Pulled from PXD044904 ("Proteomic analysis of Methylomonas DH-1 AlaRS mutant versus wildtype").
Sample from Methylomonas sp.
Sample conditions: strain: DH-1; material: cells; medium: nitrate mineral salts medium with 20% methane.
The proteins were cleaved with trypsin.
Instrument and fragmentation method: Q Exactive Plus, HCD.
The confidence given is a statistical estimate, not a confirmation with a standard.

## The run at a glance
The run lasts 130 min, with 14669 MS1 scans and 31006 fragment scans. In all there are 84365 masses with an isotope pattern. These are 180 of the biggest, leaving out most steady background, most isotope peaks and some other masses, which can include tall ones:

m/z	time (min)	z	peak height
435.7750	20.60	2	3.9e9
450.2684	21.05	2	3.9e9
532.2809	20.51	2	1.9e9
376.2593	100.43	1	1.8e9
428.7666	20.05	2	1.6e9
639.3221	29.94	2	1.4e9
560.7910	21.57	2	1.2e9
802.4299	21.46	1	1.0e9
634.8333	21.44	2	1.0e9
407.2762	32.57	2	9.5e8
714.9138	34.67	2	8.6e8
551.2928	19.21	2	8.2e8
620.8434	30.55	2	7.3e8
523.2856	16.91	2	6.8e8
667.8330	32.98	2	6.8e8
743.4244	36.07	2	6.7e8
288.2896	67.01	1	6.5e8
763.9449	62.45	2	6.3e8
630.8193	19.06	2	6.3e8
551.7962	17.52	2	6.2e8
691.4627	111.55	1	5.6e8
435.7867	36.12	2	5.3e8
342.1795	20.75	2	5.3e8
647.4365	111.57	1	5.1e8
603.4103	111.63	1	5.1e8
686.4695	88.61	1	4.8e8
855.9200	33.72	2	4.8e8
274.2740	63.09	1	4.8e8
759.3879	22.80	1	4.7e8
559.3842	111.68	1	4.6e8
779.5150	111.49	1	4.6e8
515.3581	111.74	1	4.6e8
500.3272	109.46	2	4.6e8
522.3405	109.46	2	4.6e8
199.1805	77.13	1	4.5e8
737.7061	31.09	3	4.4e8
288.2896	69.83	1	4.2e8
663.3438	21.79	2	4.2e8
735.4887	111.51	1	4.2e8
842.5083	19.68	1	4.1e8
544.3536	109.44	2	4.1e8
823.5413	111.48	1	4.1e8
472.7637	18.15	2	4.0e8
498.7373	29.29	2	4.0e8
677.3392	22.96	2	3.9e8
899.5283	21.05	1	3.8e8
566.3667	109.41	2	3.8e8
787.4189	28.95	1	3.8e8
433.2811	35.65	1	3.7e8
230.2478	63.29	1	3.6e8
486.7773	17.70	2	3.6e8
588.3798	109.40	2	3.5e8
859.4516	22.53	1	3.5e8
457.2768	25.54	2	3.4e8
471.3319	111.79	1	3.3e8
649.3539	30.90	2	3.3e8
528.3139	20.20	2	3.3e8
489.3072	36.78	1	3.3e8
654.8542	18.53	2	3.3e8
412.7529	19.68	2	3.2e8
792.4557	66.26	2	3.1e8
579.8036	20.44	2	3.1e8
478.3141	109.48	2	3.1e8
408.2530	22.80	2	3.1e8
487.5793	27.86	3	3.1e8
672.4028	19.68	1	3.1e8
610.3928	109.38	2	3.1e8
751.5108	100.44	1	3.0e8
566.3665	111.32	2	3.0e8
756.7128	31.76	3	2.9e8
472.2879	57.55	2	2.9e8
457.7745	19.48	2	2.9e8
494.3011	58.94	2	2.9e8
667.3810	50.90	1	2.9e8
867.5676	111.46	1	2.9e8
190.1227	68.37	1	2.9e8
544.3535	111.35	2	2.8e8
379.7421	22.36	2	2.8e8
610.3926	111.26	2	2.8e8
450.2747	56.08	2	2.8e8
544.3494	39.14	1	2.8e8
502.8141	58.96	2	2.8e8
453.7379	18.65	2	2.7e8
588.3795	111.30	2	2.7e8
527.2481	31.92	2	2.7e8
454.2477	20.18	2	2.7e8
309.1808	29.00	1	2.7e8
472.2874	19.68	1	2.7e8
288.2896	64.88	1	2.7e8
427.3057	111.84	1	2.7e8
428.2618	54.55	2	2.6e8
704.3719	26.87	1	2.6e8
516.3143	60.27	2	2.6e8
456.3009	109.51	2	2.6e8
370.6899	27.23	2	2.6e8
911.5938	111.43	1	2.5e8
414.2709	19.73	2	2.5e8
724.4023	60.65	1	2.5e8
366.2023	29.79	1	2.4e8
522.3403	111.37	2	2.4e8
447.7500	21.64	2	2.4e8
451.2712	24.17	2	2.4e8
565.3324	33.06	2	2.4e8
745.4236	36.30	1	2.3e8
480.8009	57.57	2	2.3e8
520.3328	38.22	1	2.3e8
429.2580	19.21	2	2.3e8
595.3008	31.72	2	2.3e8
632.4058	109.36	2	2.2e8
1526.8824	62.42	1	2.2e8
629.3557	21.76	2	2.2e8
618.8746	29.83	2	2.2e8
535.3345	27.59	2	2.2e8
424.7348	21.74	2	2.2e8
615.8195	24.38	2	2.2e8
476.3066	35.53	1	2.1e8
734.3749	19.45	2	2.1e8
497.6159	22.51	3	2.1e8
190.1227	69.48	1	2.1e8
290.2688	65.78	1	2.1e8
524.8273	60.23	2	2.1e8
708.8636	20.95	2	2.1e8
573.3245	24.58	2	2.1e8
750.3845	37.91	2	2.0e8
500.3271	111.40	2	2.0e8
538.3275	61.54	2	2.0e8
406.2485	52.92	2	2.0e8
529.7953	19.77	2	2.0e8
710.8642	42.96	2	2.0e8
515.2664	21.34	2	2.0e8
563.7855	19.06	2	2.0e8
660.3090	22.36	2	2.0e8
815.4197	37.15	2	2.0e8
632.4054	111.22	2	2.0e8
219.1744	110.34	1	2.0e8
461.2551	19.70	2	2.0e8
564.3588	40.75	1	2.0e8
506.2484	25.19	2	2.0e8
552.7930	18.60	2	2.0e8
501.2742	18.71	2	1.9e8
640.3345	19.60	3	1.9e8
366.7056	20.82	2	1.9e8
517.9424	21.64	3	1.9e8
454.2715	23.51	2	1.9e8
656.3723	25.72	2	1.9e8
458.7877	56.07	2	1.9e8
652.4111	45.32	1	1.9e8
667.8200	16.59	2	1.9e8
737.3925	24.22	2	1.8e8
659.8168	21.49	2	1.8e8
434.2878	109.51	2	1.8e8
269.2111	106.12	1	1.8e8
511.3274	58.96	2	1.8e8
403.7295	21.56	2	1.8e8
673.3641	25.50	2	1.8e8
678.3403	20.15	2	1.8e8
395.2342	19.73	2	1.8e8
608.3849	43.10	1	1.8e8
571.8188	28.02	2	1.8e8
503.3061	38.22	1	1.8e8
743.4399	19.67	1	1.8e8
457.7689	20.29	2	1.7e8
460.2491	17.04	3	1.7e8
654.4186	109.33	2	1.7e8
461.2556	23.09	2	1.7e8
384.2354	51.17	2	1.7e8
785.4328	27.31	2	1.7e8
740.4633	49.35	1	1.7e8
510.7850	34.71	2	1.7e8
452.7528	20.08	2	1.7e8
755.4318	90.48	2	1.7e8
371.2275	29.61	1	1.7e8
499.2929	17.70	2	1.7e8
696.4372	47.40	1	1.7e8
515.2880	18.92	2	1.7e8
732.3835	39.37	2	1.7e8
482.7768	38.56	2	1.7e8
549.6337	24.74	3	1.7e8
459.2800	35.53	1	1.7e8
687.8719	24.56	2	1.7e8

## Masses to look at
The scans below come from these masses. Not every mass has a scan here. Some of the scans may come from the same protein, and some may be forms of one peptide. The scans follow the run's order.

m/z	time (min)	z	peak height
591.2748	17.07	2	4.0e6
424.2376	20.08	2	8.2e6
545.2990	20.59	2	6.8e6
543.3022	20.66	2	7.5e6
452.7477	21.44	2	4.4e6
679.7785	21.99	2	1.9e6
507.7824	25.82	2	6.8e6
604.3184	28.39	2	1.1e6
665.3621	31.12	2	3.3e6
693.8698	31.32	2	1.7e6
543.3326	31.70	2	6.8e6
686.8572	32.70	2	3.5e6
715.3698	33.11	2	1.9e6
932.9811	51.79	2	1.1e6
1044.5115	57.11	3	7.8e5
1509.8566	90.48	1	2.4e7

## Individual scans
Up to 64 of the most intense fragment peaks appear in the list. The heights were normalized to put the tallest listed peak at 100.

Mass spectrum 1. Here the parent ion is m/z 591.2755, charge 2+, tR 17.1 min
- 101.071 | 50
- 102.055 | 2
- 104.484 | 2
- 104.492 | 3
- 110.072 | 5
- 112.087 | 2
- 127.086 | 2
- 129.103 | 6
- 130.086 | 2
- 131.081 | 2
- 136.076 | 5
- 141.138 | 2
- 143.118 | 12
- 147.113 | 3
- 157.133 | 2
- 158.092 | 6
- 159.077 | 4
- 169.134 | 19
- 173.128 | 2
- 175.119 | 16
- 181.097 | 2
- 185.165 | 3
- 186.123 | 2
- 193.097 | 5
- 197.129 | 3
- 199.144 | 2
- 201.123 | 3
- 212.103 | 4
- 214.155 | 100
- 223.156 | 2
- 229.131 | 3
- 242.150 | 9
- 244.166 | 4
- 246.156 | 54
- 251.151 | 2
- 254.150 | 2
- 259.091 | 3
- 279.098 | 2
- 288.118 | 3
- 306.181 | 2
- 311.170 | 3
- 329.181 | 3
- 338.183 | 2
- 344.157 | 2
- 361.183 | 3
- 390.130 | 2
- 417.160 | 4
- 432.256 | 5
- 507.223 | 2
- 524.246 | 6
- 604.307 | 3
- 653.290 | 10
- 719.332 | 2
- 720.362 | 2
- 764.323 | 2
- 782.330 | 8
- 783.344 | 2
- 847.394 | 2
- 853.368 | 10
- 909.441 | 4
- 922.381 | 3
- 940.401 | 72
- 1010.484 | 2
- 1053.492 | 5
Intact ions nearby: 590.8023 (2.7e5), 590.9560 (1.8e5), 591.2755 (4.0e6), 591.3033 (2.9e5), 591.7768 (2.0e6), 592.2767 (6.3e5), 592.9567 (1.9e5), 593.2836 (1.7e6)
Fragment matches:
y1 +R 175.119
y2 +A 246.156
y3 +D 361.183
y4 +Y 524.246
y5 +E 653.290
y6 +E 782.330
y7 +A 853.368
y8 +S 940.401
y9 +I 1053.492
b2 +[Carbamidomethyl]-AI 242.150
b3 +S 329.181
y1-NH3 158.092
y2-NH3 229.131
y3-NH3 344.157
y4-NH3 507.223
y6-H2O 764.323
b3-H2O 311.170
a1 101.071
a2 214.155
internal SA-CO 131.081
internal SA 159.077
internal IS-CO 173.128
internal IS 201.123
internal EE 259.091
internal YD 279.098
internal SAE 288.118
internal SAEE 417.160
Imm-E 102.055
Imm-R-NH3 112.087
Imm-Y 136.076
Top hit: [Carbamidomethyl]-AISAEEYDAR
Estimated confidence: 0.90
Competing matches: nothing close
Protein: Efflux transporter periplasmic adaptor subunit (A1356_17820, A0AA91DA86, Methylomonas koyamae)

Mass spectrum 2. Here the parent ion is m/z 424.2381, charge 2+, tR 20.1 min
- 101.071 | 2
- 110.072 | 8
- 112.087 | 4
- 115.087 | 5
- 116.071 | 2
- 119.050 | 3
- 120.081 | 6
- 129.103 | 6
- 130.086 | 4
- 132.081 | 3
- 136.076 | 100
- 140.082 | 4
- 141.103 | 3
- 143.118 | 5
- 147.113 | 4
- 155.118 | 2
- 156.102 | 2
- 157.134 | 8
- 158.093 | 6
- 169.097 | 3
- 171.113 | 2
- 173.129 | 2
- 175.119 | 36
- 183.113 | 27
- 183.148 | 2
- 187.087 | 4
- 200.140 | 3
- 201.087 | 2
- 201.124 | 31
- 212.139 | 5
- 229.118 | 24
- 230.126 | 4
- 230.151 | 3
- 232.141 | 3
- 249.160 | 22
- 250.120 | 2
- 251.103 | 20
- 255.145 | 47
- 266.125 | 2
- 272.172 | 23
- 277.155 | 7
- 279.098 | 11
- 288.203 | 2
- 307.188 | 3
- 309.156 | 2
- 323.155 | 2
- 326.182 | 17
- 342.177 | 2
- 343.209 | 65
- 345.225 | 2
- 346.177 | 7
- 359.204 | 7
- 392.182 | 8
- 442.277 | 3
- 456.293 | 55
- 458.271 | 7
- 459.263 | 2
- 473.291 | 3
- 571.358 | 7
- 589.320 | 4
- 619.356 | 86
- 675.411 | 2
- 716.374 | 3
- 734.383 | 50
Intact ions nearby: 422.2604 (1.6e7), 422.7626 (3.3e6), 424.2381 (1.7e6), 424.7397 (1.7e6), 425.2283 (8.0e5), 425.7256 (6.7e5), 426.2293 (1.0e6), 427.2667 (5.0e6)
Fragment matches:
y1 +R 175.119
y2 +P 272.172
y3 +A 343.209
y4 +I 456.293
y5 +Y 619.356
y6 +D 734.383
b2 +LD 229.118
b3 +Y 392.182
y1-NH3 158.093
y2-NH3 255.145
y3-NH3 326.182
y6-H2O 716.374
a2 201.124
internal AP-CO 141.103
internal AP 169.097
internal YI-CO 249.160
internal DY-CO 251.103
internal YI 277.155
internal DY 279.098
Imm-R-NH3 112.087
Imm-Y 136.076
Top hit: LDYIAPR
Estimated confidence: 0.99
Competing matches: nothing close
Protein: Efflux transporter periplasmic adaptor subunit (A1356_17820, A0AA91DA86, Methylomonas koyamae)

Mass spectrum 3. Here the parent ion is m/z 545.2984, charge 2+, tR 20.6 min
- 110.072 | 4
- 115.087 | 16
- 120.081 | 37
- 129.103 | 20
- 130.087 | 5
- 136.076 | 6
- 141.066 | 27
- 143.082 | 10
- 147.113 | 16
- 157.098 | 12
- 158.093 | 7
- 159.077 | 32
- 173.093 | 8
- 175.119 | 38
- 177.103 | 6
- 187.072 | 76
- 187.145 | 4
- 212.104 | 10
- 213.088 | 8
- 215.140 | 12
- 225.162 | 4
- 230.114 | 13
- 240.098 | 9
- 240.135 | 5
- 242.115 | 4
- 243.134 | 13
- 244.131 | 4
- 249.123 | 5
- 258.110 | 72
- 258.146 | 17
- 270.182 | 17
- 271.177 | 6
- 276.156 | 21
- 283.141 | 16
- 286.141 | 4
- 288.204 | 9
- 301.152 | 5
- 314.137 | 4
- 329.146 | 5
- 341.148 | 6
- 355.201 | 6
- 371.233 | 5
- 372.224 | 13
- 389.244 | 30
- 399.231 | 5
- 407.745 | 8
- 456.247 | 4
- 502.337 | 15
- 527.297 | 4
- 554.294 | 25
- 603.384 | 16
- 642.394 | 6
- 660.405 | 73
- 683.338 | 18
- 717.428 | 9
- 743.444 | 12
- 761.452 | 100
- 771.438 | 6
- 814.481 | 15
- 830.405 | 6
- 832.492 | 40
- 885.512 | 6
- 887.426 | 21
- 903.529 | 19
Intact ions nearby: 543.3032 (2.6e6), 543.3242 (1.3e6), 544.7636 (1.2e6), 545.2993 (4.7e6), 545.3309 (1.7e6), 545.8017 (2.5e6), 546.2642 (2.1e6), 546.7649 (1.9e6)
Fragment matches:
y1 +R 175.119
y2 +L 288.204
y4 +LT 502.337
y5 +T 603.384
y6 +G 660.405
y7 +T 761.452
y8 +A 832.492
y9 +A 903.529
b2 +AD 187.072
b3 +A 258.110
b4 +A 329.146
y1-NH3 158.093
y2-NH3 271.177
y3-NH3 372.224
y6-H2O 642.394
y7-H2O 743.444
y8-H2O 814.481
y8-H2O(2+) 407.745
y9-H2O 885.512
b3-H2O 240.098
b8-H2O 683.338
a2 159.077
a3 230.114
a4 301.152
internal AA-CO 115.087
internal AA 143.082
internal AT 173.093
internal TL-CO 187.145
internal TL 215.140
internal AAT 244.131
Top hit: ADAATGTLTLR
Estimated confidence: 0.99
Competing matches: nothing close
Protein: Efflux transporter periplasmic adaptor subunit (A1356_17820, A0AA91DA86, Methylomonas koyamae)

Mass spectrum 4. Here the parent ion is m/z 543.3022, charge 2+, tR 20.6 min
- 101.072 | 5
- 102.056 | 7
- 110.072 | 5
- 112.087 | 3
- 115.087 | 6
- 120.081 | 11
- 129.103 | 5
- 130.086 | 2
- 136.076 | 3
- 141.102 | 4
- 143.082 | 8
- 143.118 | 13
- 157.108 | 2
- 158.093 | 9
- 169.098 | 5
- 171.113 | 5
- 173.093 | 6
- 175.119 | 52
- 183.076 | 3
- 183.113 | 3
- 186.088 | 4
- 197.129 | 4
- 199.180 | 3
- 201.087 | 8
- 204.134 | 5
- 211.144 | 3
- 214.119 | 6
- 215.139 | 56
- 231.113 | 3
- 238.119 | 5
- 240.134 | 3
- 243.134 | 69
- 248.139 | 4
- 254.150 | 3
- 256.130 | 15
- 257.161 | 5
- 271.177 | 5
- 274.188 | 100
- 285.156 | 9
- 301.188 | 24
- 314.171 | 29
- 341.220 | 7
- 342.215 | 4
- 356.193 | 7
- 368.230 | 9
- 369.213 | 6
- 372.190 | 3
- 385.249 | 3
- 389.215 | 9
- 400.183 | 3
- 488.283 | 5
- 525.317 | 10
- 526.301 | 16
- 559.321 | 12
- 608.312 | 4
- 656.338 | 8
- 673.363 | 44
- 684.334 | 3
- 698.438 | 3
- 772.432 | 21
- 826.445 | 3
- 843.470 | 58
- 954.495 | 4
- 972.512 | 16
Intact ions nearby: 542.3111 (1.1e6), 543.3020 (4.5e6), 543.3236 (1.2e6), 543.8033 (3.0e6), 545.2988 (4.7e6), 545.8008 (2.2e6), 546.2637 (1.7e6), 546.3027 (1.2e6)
Fragment matches:
y1 +R 175.119
y2 +V 274.188
y3 +D 389.215
y4 +V 488.283
y5 +A 559.321
y6 +N 673.363
y7 +V 772.432
y8 +A 843.470
y9 +E 972.512
b2 +IE 243.134
b3 +A 314.171
y1-H2O 157.108
y1-NH3 158.093
y2-NH3 257.161
y3-NH3 372.190
y6-NH3 656.338
y8-NH3 826.445
y9-H2O 954.495
a2 215.139
internal AV-CO 143.118
internal AV 171.113
internal EA-CO 173.093
internal EA-H2O 183.076
internal NA 186.088
internal EA 201.087
internal VN 214.119
internal AVN 285.156
internal AVNA 356.193
internal NAVD 400.183
Imm-E 102.056
Imm-R-NH3 112.087
Top hit: IEAVNAVDVR
Estimated confidence: 0.99
Competing matches: nothing close
Protein: Efflux transporter periplasmic adaptor subunit (A1356_17820, A0AA91DA86, Methylomonas koyamae)

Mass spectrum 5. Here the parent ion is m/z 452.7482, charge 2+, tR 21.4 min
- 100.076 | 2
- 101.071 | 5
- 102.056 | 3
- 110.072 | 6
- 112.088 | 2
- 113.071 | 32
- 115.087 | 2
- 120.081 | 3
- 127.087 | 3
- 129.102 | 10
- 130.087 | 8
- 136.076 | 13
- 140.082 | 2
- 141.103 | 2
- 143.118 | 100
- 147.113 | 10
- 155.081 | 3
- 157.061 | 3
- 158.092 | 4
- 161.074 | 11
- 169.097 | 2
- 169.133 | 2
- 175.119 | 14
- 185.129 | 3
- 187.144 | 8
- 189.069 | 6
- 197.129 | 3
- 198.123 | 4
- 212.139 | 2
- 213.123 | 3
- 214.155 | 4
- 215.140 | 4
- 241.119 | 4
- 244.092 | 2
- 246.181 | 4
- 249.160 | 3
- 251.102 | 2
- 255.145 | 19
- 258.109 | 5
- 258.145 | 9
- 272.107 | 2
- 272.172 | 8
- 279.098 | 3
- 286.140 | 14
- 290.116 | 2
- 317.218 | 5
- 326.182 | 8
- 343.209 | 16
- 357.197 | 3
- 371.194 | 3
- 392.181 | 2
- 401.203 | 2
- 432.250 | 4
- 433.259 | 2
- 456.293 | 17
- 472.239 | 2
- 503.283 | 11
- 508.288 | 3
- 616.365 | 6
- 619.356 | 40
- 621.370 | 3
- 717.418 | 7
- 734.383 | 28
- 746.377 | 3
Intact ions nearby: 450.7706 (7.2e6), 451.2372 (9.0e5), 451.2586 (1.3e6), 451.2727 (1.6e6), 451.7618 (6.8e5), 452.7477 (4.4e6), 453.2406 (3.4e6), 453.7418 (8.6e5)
Relative to scan 2, this peptide measures about 57.02 Da heavier. Recurring here: scan 2's y1, y2, y3, y4, y5 and y6. Moved by the same mass: scan 2's b2 to 286.140.
Fragment matches:
y1 +R 175.119
y2 +P 272.172
y3 +A 343.209
y4 +I 456.293
y5 +Y 619.356
y6 +D 734.383
b2 +[Carbamidomethyl]-LD 286.140
y1-NH3 158.092
y2-NH3 255.145
y3-NH3 326.182
a1 143.118
a2 258.145
internal AP-CO 141.103
internal AP 169.097
internal IA 185.129
internal DY-CO 251.102
internal DY 279.098
internal DYI 392.181
Imm-R-NH3 112.088
Imm-Y 136.076
Top hit: [Carbamidomethyl]-LDYIAPR
Estimated confidence: 0.85
Competing matches: nothing close
Protein: Efflux transporter periplasmic adaptor subunit (A1356_17820, A0AA91DA86, Methylomonas koyamae)

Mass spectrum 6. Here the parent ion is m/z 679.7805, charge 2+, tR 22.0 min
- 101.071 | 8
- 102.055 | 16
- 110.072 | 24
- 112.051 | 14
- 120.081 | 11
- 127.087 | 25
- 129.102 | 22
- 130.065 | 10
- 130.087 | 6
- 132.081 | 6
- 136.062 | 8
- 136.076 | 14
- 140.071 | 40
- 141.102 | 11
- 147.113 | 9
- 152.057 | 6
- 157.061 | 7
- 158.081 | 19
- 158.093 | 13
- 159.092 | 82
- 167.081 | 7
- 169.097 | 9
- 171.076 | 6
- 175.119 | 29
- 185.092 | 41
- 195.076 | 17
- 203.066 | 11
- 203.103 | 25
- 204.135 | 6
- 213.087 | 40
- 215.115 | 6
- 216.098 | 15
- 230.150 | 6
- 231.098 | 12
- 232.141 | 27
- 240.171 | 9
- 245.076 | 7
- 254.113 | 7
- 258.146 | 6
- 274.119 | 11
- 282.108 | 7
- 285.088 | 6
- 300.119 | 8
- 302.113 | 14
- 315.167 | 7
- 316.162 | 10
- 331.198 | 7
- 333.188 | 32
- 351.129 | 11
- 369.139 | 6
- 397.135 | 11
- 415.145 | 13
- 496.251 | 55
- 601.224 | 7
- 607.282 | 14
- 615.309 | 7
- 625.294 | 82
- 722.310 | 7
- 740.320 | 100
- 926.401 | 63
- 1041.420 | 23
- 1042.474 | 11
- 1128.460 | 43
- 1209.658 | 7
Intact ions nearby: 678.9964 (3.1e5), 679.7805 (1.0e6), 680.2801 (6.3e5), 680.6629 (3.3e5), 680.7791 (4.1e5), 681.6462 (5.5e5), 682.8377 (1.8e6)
Fragment matches:
y1 +R 175.119
y2 +G 232.141
y3 +T 333.188
y4 +Y 496.251
y5 +E 625.294
y6 +D 740.320
y7 +W 926.401
y8 +D 1041.420
y9 +S 1128.460
b2 +ET 231.098
y1-NH3 158.093
y2-NH3 215.115
y3-NH3 316.162
y5-H2O 607.282
y6-H2O 722.310
b2-H2O 213.087
b3-H2O 300.119
b4-H2O 415.145
b5-H2O 601.224
a1 102.055
a2 203.103
internal SD 203.066
internal DE 245.076
internal DW-CO 274.119
internal DW 302.113
Imm-Y 136.076
Imm-W 159.092
Top hit: ETSDWDEYTGR
Estimated confidence: 0.99
Competing matches: nothing close
Protein: Efflux transporter periplasmic adaptor subunit (A1356_17820, A0AA91DA86, Methylomonas koyamae)

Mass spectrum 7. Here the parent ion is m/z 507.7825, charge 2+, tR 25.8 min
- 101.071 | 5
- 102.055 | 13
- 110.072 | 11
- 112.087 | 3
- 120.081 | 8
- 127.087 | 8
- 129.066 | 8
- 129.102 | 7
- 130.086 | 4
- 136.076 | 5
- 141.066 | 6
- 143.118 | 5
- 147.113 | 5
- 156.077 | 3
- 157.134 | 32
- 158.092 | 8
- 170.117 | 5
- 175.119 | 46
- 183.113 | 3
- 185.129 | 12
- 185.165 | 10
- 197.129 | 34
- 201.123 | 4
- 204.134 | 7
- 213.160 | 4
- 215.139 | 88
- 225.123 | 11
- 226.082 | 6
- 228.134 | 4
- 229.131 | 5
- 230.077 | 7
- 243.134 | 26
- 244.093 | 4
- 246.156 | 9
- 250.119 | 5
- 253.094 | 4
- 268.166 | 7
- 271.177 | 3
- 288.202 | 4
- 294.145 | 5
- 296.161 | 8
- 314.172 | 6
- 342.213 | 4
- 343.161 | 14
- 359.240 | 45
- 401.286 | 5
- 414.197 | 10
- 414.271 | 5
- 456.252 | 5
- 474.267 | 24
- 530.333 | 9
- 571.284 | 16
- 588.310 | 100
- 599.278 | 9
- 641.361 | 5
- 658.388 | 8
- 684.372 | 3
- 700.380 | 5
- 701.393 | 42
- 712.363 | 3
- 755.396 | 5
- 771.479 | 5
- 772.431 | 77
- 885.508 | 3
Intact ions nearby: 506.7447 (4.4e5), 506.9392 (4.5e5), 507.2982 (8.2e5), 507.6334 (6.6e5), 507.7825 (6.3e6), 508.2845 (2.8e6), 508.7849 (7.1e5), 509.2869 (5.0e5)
Fragment matches:
y1 +R 175.119
y2 +A 246.156
y3 +L 359.240
y4 +D 474.267
y5 +N 588.310
y6 +I 701.393
y7 +A 772.431
y8 +L 885.508
b2 +EL 243.134
b3 +A 314.172
y1-NH3 158.092
y2-NH3 229.131
y3-NH3 342.213
y4-H2O 456.252
y5-NH3 571.284
y6-NH3 684.372
b2-H2O 225.123
b3-H2O 296.161
a1 102.055
a2 215.139
internal LA-CO 157.134
internal LA 185.129
internal IN 228.134
internal ND 230.077
internal IND 343.161
internal AIND 414.197
Imm-R-NH3 112.087
Top hit: ELAINDLAR
Estimated confidence: 0.99
Competing matches: nothing close
Protein: Efflux transporter periplasmic adaptor subunit (A1356_17820, A0AA91DA86, Methylomonas koyamae)

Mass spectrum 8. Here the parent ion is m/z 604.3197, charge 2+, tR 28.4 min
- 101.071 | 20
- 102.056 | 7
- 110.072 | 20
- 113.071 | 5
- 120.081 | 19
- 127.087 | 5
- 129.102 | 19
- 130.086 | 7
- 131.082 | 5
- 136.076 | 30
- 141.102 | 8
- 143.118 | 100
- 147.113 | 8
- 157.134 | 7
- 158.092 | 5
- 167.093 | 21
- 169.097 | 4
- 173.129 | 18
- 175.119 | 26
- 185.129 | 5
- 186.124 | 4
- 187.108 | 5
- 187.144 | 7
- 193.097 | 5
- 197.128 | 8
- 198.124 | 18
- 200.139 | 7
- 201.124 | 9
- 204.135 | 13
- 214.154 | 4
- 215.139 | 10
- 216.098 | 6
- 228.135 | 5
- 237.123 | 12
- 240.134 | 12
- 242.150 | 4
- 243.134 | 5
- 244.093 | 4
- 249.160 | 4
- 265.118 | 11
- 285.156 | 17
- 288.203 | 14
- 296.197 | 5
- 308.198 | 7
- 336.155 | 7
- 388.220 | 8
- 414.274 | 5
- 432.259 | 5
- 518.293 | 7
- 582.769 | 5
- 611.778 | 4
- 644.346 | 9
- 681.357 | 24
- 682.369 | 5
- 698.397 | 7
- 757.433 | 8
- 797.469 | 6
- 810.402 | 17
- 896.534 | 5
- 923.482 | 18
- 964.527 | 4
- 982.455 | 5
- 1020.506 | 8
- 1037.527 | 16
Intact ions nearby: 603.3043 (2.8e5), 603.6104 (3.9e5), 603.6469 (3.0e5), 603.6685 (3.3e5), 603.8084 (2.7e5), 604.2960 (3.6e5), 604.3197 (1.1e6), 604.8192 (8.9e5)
Fragment matches:
y1 +R 175.119
y2 +I 288.203
y4 +TE 518.293
y5 +Y 681.357
y6 +E 810.402
y7 +L 923.482
y8 +N 1037.527
b2 +[Carbamidomethyl]-LN 285.156
y1-NH3 158.092
y8-NH3 1020.506
a1 143.118
Imm-E 102.056
Imm-Y 136.076
Top hit: [Carbamidomethyl]-LNLEYTEIR
Estimated confidence: 0.85
Competing matches: nothing close
Protein: Efflux transporter periplasmic adaptor subunit (A1356_17820, A0AA91DA86, Methylomonas koyamae)

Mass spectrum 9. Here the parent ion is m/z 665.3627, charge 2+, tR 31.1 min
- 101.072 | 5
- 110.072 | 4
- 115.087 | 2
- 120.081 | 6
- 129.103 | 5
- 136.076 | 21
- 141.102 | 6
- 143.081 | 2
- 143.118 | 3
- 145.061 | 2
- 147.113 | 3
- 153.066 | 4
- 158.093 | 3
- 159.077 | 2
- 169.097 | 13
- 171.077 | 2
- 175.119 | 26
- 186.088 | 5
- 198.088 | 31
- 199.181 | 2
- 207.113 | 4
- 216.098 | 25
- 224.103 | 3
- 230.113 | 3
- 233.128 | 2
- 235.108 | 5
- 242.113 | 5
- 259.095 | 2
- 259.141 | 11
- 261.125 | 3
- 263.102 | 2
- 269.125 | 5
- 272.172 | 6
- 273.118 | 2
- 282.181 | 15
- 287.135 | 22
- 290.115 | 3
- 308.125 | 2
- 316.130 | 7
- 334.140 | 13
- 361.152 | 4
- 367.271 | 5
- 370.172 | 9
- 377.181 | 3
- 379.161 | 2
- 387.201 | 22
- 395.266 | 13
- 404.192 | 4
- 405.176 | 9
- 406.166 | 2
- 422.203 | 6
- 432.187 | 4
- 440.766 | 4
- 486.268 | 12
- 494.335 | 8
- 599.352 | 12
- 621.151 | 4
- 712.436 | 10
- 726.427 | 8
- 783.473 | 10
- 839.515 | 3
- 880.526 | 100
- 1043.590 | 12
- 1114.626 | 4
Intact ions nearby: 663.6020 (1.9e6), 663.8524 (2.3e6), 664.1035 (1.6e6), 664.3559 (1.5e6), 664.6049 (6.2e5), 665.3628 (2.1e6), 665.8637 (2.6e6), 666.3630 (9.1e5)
Fragment matches:
y1 +R 175.119
y3 +PD 387.201
y4 +V 486.268
y5 +L 599.352
y6 +L 712.436
y7 +A 783.473
y8 +P 880.526
y8(2+) 440.766
y9 +Y 1043.590
y10 +A 1114.626
b2 +GS 145.061
b3 +A 216.098
b4 +A 287.135
y1-NH3 158.093
y2-NH3 273.118
y3-NH3 370.172
b3-H2O 198.088
b4-H2O 269.125
b5-H2O 432.187
a4 259.141
internal AA-CO 115.087
internal PA-CO 141.102
internal AA 143.081
internal SA 159.077
internal PA 169.097
internal AY-CO 207.113
internal SAA 230.113
internal YP-CO 233.128
internal AY 235.108
internal YP 261.125
internal PAL 282.181
internal PALL 395.266
internal PALLV 494.335
Imm-Y 136.076
Top hit: GSAAYPALLVPDR
Estimated confidence: 0.99
Competing matches: nothing close
Protein: Efflux transporter periplasmic adaptor subunit (A1356_17820, A0AA91DA86, Methylomonas koyamae)

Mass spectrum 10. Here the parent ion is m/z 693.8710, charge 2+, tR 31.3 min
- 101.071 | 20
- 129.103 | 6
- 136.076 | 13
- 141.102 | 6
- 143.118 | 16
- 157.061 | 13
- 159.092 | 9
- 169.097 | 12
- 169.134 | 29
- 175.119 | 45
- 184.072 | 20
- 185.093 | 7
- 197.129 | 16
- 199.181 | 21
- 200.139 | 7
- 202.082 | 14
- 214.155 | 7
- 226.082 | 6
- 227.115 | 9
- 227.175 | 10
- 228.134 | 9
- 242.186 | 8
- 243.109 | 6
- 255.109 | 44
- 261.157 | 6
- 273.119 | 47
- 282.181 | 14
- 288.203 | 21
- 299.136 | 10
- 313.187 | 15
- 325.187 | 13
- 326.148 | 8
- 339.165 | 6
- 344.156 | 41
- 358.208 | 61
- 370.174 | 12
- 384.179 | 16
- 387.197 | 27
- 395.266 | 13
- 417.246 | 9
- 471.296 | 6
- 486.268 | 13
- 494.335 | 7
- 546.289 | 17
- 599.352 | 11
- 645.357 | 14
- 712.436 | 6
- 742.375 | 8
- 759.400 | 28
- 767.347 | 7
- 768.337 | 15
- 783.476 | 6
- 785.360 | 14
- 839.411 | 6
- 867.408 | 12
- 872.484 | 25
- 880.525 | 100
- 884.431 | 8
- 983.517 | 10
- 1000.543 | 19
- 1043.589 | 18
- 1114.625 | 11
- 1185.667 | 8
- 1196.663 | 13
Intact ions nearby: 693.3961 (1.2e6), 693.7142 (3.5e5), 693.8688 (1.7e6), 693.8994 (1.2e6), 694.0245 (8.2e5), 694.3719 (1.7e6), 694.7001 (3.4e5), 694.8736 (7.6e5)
Relative to scan 9, the neutral mass is about 57.02 Da heavier. The peaks in common include that scan's y3, y4, y5, y6, y7, y8, y9 and y10. Moved by the same mass: that scan's b2 to 202.082, b3 to 273.119, b4 to 344.156.
Fragment matches:
y1 +R 175.119
y3 +PD 387.197
y4 +V 486.268
y5 +L 599.352
y6 +L 712.436
y7 +A 783.476
y8 +P 880.525
y9 +Y 1043.589
y10 +A 1114.625
y11 +A 1185.667
b2 +[Carbamidomethyl]-GS 202.082
b3 +A 273.119
b4 +A 344.156
b10 1000.543
y3-NH3 370.174
b2-H2O 184.072
b3-H2O 255.109
b4-H2O 326.148
internal PA-CO 141.102
internal PA 169.097
internal VP-CO 169.134
internal VP 197.129
internal LL-CO 199.181
internal LL 227.175
internal PAL 282.181
internal PALL 395.266
internal PALLV 494.335
Imm-Y 136.076
Top hit: [Carbamidomethyl]-GSAAYPALLVPDR
Estimated confidence: 0.70
Competing matches: nothing close
Protein: Efflux transporter periplasmic adaptor subunit (A1356_17820, A0AA91DA86, Methylomonas koyamae), if the peptide is right

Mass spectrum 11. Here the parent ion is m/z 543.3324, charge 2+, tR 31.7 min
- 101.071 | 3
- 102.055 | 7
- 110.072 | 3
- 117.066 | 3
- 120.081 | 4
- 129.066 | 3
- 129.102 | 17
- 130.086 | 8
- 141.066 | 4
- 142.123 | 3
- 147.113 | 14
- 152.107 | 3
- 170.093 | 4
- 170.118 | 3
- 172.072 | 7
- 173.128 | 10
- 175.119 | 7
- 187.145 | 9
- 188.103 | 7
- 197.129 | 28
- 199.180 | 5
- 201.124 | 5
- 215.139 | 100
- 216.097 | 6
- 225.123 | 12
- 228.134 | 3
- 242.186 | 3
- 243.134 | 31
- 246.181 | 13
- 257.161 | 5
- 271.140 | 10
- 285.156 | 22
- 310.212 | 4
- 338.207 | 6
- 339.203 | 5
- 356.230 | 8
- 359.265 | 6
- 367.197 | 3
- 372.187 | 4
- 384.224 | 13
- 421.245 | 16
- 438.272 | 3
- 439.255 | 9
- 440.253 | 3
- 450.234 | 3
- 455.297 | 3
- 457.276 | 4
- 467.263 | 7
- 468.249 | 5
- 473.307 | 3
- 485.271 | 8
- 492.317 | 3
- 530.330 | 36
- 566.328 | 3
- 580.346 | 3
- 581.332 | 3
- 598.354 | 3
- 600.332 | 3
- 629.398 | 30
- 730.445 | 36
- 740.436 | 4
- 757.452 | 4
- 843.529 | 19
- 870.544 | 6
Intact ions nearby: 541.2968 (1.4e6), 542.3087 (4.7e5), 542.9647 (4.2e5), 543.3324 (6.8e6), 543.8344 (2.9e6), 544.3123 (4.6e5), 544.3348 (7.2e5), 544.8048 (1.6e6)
Fragment matches:
y1 +K 147.113
y2 +V 246.181
y3 +L 359.265
y4 +N 473.307
y5 +G 530.330
y6 +V 629.398
y7 +T 730.445
y8 +L 843.529
b2 +EL 243.134
y1-H2O 129.102
y1-NH3 130.086
y4-H2O 455.297
b2-H2O 225.123
b3-H2O 338.207
b4-H2O 439.255
a1 102.055
a2 215.139
internal GN 172.072
internal TV-CO 173.128
internal TV 201.124
internal NL 228.134
internal VGN 271.140
internal GNL 285.156
internal TVGN 372.187
internal VGNL 384.224
Top hit: ELLTVGNLVK
Estimated confidence: 0.99
Competing matches: nothing close
Protein: Efflux transporter periplasmic adaptor subunit (A1356_17820, A0AA91DA86, Methylomonas koyamae)

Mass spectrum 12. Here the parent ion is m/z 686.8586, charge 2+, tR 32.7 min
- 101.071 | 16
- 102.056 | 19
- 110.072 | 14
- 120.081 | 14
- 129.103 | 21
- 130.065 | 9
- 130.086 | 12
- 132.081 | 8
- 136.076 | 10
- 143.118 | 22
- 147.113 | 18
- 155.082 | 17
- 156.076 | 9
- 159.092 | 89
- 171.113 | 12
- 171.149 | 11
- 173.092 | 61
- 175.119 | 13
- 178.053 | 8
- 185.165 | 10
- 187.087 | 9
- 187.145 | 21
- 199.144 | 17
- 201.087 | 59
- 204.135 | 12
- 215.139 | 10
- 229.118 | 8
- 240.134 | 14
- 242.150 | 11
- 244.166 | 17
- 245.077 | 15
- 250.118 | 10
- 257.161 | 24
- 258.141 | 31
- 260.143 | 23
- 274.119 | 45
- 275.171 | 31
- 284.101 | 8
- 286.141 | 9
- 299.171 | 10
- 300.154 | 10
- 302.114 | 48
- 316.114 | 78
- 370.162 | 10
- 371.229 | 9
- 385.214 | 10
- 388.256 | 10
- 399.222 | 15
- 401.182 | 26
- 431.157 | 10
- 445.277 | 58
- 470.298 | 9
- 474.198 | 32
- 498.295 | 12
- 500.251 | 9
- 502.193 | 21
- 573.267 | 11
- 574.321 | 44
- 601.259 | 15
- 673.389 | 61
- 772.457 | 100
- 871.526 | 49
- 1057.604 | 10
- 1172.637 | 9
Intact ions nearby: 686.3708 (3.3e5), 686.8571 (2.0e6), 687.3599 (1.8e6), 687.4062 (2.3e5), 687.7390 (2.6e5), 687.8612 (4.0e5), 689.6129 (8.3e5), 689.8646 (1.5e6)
Fragment matches:
y1 +K 147.113
y2 +Q 275.171
y3 +L 388.256
y4 +G 445.277
y5 +E 574.321
y6 +V 673.389
y7 +V 772.457
y8 +V 871.526
y9 +W 1057.604
y10 +D 1172.637
b2 +AE 201.087
b3 +D 316.114
b4 +W 502.193
b5 +V 601.259
y1-H2O 129.103
y1-NH3 130.086
y2-H2O 257.161
y3-NH3 371.229
a2 173.092
a4 474.198
a5 573.267
internal GL-CO 143.118
internal GL 171.113
internal VV-CO 171.149
internal VV 199.144
internal VE 229.118
internal LQ 242.150
internal ED 245.077
internal DW-CO 274.119
internal VEG 286.141
internal GLQ 299.171
internal EGL 300.154
internal DW 302.114
internal VEGL 399.222
internal DWV 401.182
internal EDW 431.157
internal DWVV 500.251
Imm-Q 101.071
Imm-E 102.056
Imm-W 159.092
Top hit: AEDWVVVEGLQK
Estimated confidence: 0.99
Competing matches: nothing close
Protein: Efflux transporter periplasmic adaptor subunit (A1356_17820, A0AA91DA86, Methylomonas koyamae)

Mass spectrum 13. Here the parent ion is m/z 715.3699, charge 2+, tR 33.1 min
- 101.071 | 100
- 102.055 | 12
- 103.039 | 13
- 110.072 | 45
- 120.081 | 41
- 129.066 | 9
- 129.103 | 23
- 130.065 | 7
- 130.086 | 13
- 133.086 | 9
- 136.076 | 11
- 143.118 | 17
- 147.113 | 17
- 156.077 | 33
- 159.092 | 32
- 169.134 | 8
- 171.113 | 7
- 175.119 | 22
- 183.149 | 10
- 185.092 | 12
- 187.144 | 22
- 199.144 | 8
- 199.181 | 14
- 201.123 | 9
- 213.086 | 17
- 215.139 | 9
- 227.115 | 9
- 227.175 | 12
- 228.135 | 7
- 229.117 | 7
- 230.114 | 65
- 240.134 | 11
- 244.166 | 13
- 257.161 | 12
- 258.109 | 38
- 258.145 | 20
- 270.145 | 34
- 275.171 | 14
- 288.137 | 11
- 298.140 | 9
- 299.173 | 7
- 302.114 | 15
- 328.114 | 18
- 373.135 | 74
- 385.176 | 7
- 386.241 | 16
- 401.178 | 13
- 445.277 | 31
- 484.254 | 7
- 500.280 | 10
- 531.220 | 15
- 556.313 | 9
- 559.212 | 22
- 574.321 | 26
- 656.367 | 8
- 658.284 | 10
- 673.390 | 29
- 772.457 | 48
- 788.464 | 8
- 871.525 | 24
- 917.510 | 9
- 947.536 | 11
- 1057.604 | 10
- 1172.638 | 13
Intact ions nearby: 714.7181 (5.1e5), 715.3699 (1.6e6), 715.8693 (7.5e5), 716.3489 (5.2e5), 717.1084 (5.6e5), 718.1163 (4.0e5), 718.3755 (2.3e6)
Against scan 12, this peptide measures about 57.02 Da heavier. Shared peaks include that scan's y2, y4, y5, y6, y7, y8, y9 and y10. Shifted by that mass: that scan's b2 to 258.109, b3 to 373.135, b4 to 559.212, b5 to 658.284.
Fragment matches:
y1 +K 147.113
y2 +Q 275.171
y4 +GL 445.277
y5 +E 574.321
y6 +V 673.390
y7 +V 772.457
y8 +V 871.525
y9 +W 1057.604
y10 +D 1172.638
b1 +[Carbamidomethyl]-A 129.066
b2 +E 258.109
b3 +D 373.135
b4 +W 559.212
b5 +V 658.284
y1-H2O 129.103
y1-NH3 130.086
y2-H2O 257.161
y2-NH3 258.145
y5-H2O 556.313
y6-NH3 656.367
a1 101.071
a2 230.114
a4 531.220
internal GL-CO 143.118
internal GL 171.113
internal VV 199.144
internal VE-CO 201.123
internal VE 229.117
internal GLQ 299.173
internal DW 302.114
Imm-E 102.055
Imm-W 159.092
Top hit: [Carbamidomethyl]-AEDWVVVEGLQK
Estimated confidence: 0.85
Competing matches: nothing close
Protein: Efflux transporter periplasmic adaptor subunit (A1356_17820, A0AA91DA86, Methylomonas koyamae)

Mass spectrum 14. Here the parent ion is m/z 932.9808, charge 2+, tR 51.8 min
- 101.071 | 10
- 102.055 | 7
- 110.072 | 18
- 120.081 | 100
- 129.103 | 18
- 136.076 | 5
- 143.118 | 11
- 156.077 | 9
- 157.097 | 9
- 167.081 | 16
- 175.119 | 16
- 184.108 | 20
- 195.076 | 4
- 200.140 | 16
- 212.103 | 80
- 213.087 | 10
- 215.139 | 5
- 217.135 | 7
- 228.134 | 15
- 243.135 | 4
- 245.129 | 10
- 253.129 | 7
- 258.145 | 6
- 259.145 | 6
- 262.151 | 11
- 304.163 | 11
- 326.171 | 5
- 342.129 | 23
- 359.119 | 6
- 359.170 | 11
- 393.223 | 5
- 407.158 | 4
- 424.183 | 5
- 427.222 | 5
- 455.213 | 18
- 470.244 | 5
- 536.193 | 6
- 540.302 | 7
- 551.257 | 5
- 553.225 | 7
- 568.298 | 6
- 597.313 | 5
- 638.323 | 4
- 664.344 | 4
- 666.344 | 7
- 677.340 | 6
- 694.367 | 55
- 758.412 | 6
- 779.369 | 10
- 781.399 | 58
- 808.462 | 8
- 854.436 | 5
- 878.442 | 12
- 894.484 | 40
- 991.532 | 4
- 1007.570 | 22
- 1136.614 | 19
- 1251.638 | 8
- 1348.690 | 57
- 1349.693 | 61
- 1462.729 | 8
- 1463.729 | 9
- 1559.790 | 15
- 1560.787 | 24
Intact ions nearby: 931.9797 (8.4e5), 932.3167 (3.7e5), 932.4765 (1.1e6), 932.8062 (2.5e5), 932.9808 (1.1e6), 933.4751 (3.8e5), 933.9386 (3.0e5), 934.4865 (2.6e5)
Fragment matches:
y1 +R 175.119
y3 +FA 393.223
y5 +GF 597.313
y6 +P 694.367
y7 +S 781.399
y8 +L 894.484
y9 +L 1007.570
y10 +E 1136.614
y11 +D 1251.638
y12 +P 1348.690
y13 +N 1462.729
y14 +P 1559.790
b2 +GV 157.097
b3 +F 304.163
y6-NH3 677.340
y12-NH3(2+) 666.344
a2 129.103
internal PN-CO 184.108
internal PN 212.103
internal PD 213.087
internal EL-CO 215.139
internal FP-CO 217.135
internal EL 243.135
internal FP 245.129
internal PDE 342.129
internal FPN 359.170
internal PNPD 424.183
internal PDEL 455.213
internal PNPDE 553.225
internal PDELL 568.298
Imm-E 102.055
Imm-F 120.081
y12 13C 1349.693
y13 13C 1463.729
y14 13C 1560.787
Top hit: GVFPNPDELLSPGFFAR as its M+2 isotope
Estimated confidence: 0.99
Competing matches: nothing close
Protein: Efflux transporter periplasmic adaptor subunit (A1356_17820, A0AA91DA86, Methylomonas koyamae)

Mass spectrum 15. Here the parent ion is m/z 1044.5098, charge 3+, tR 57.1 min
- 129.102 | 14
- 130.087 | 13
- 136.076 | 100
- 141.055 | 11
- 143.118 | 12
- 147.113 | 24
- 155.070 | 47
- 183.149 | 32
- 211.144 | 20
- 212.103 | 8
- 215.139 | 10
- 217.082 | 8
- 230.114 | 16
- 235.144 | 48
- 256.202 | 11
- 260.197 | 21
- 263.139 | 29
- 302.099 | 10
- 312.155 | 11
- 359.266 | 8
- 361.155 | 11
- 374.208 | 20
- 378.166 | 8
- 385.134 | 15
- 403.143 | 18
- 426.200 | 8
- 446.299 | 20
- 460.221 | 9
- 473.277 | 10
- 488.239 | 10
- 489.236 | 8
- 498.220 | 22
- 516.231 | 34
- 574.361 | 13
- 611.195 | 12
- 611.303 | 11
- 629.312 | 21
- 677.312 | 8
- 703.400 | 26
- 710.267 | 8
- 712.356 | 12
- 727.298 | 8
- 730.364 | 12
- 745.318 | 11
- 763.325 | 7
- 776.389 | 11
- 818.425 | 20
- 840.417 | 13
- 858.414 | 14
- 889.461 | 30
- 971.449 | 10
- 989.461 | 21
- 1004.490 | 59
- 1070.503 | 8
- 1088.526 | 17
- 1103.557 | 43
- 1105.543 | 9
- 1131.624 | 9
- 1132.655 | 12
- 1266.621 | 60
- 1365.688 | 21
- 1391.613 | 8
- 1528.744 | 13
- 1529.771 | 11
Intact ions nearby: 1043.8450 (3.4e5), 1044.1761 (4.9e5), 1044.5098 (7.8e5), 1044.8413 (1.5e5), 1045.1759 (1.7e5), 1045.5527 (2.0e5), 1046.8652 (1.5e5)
Fragment matches:
y1 +K 147.113
y2 +L 260.197
y3 +V 359.266
y4 +S 446.299
y5 +Q 574.361
y6 +E 703.400
y7 +D 818.425
y8 +A 889.461
y9 +D 1004.490
y10 +V 1103.557
y11 +Y 1266.621
y12 +V 1365.688
y13 +Y 1528.744
b3 +ADD 302.099
b4 +T 403.143
b5 +L 516.231
b6 +L 629.312
b7 +T 730.364
b8 +Q 858.414
b9 +M 989.461
b10 +V 1088.526
y1-H2O 129.102
y1-NH3 130.087
y4-NH3(2+) 215.139
b4-H2O 385.134
b5-H2O 498.220
b6-H2O 611.303
b7-H2O 712.356
b8-H2O 840.417
b9-H2O 971.449
internal PI-CO 183.149
internal PI 211.144
internal TQ-H2O 212.103
internal DT 217.082
internal TQ 230.114
internal YV-CO 235.144
internal YV 263.139
internal TQM 361.155
internal PIY 374.208
internal YVD 378.166
internal YVY 426.200
internal TQMV 460.221
internal PIYV 473.277
internal DPIY 489.236
Imm-Y 136.076
Top hit: ADDTLLTQMVSTDPIYVYVDADEQSVLK as its M+2 isotope
Estimated confidence: 0.99
Competing matches: nothing close
Protein: Efflux transporter periplasmic adaptor subunit (A1356_17820, A0AA91DA86, Methylomonas koyamae)

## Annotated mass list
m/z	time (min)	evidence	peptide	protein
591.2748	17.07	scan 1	[Carbamidomethyl]-AISAEEYDAR	Efflux transporter periplasmic adaptor subunit (A0AA91DA86)
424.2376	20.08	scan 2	LDYIAPR	Efflux transporter periplasmic adaptor subunit (A0AA91DA86)
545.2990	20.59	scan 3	ADAATGTLTLR	Efflux transporter periplasmic adaptor subunit (A0AA91DA86)
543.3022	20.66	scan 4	IEAVNAVDVR	Efflux transporter periplasmic adaptor subunit (A0AA91DA86)
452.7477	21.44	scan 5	[Carbamidomethyl]-LDYIAPR	Efflux transporter periplasmic adaptor subunit (A0AA91DA86)
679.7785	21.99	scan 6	ETSDWDEYTGR	Efflux transporter periplasmic adaptor subunit (A0AA91DA86)
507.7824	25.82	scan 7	ELAINDLAR	Efflux transporter periplasmic adaptor subunit (A0AA91DA86)
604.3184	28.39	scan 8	[Carbamidomethyl]-LNLEYTEIR	Efflux transporter periplasmic adaptor subunit (A0AA91DA86)
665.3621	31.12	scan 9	GSAAYPALLVPDR	Efflux transporter periplasmic adaptor subunit (A0AA91DA86)
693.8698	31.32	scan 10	[Carbamidomethyl]-GSAAYPALLVPDR (uncertain)	Efflux transporter periplasmic adaptor subunit (A0AA91DA86), if the peptide is right
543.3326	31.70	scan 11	ELLTVGNLVK	Efflux transporter periplasmic adaptor subunit (A0AA91DA86)
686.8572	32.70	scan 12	AEDWVVVEGLQK	Efflux transporter periplasmic adaptor subunit (A0AA91DA86)
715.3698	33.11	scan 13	[Carbamidomethyl]-AEDWVVVEGLQK	Efflux transporter periplasmic adaptor subunit (A0AA91DA86)
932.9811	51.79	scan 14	GVFPNPDELLSPGFFAR as its M+2 isotope	Efflux transporter periplasmic adaptor subunit (A0AA91DA86)
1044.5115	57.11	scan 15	ADDTLLTQMVSTDPIYVYVDADEQSVLK as its M+2 isotope	Efflux transporter periplasmic adaptor subunit (A0AA91DA86)
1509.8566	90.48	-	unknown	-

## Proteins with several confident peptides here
- Scans 1, 2, 3, 4, 5, 6, 7, 8, 9, 11, 12, 13, 14 and 15: 12 peptides of Efflux transporter periplasmic adaptor subunit (A1356_17820, A0AA91DA86, Methylomonas koyamae). These scans cover residues 31-51, 102-110, 119-128, 151-159, 169-206, 242-276, 281-293 and 336-347 of its 367 residues. Scan 10 may belong here too.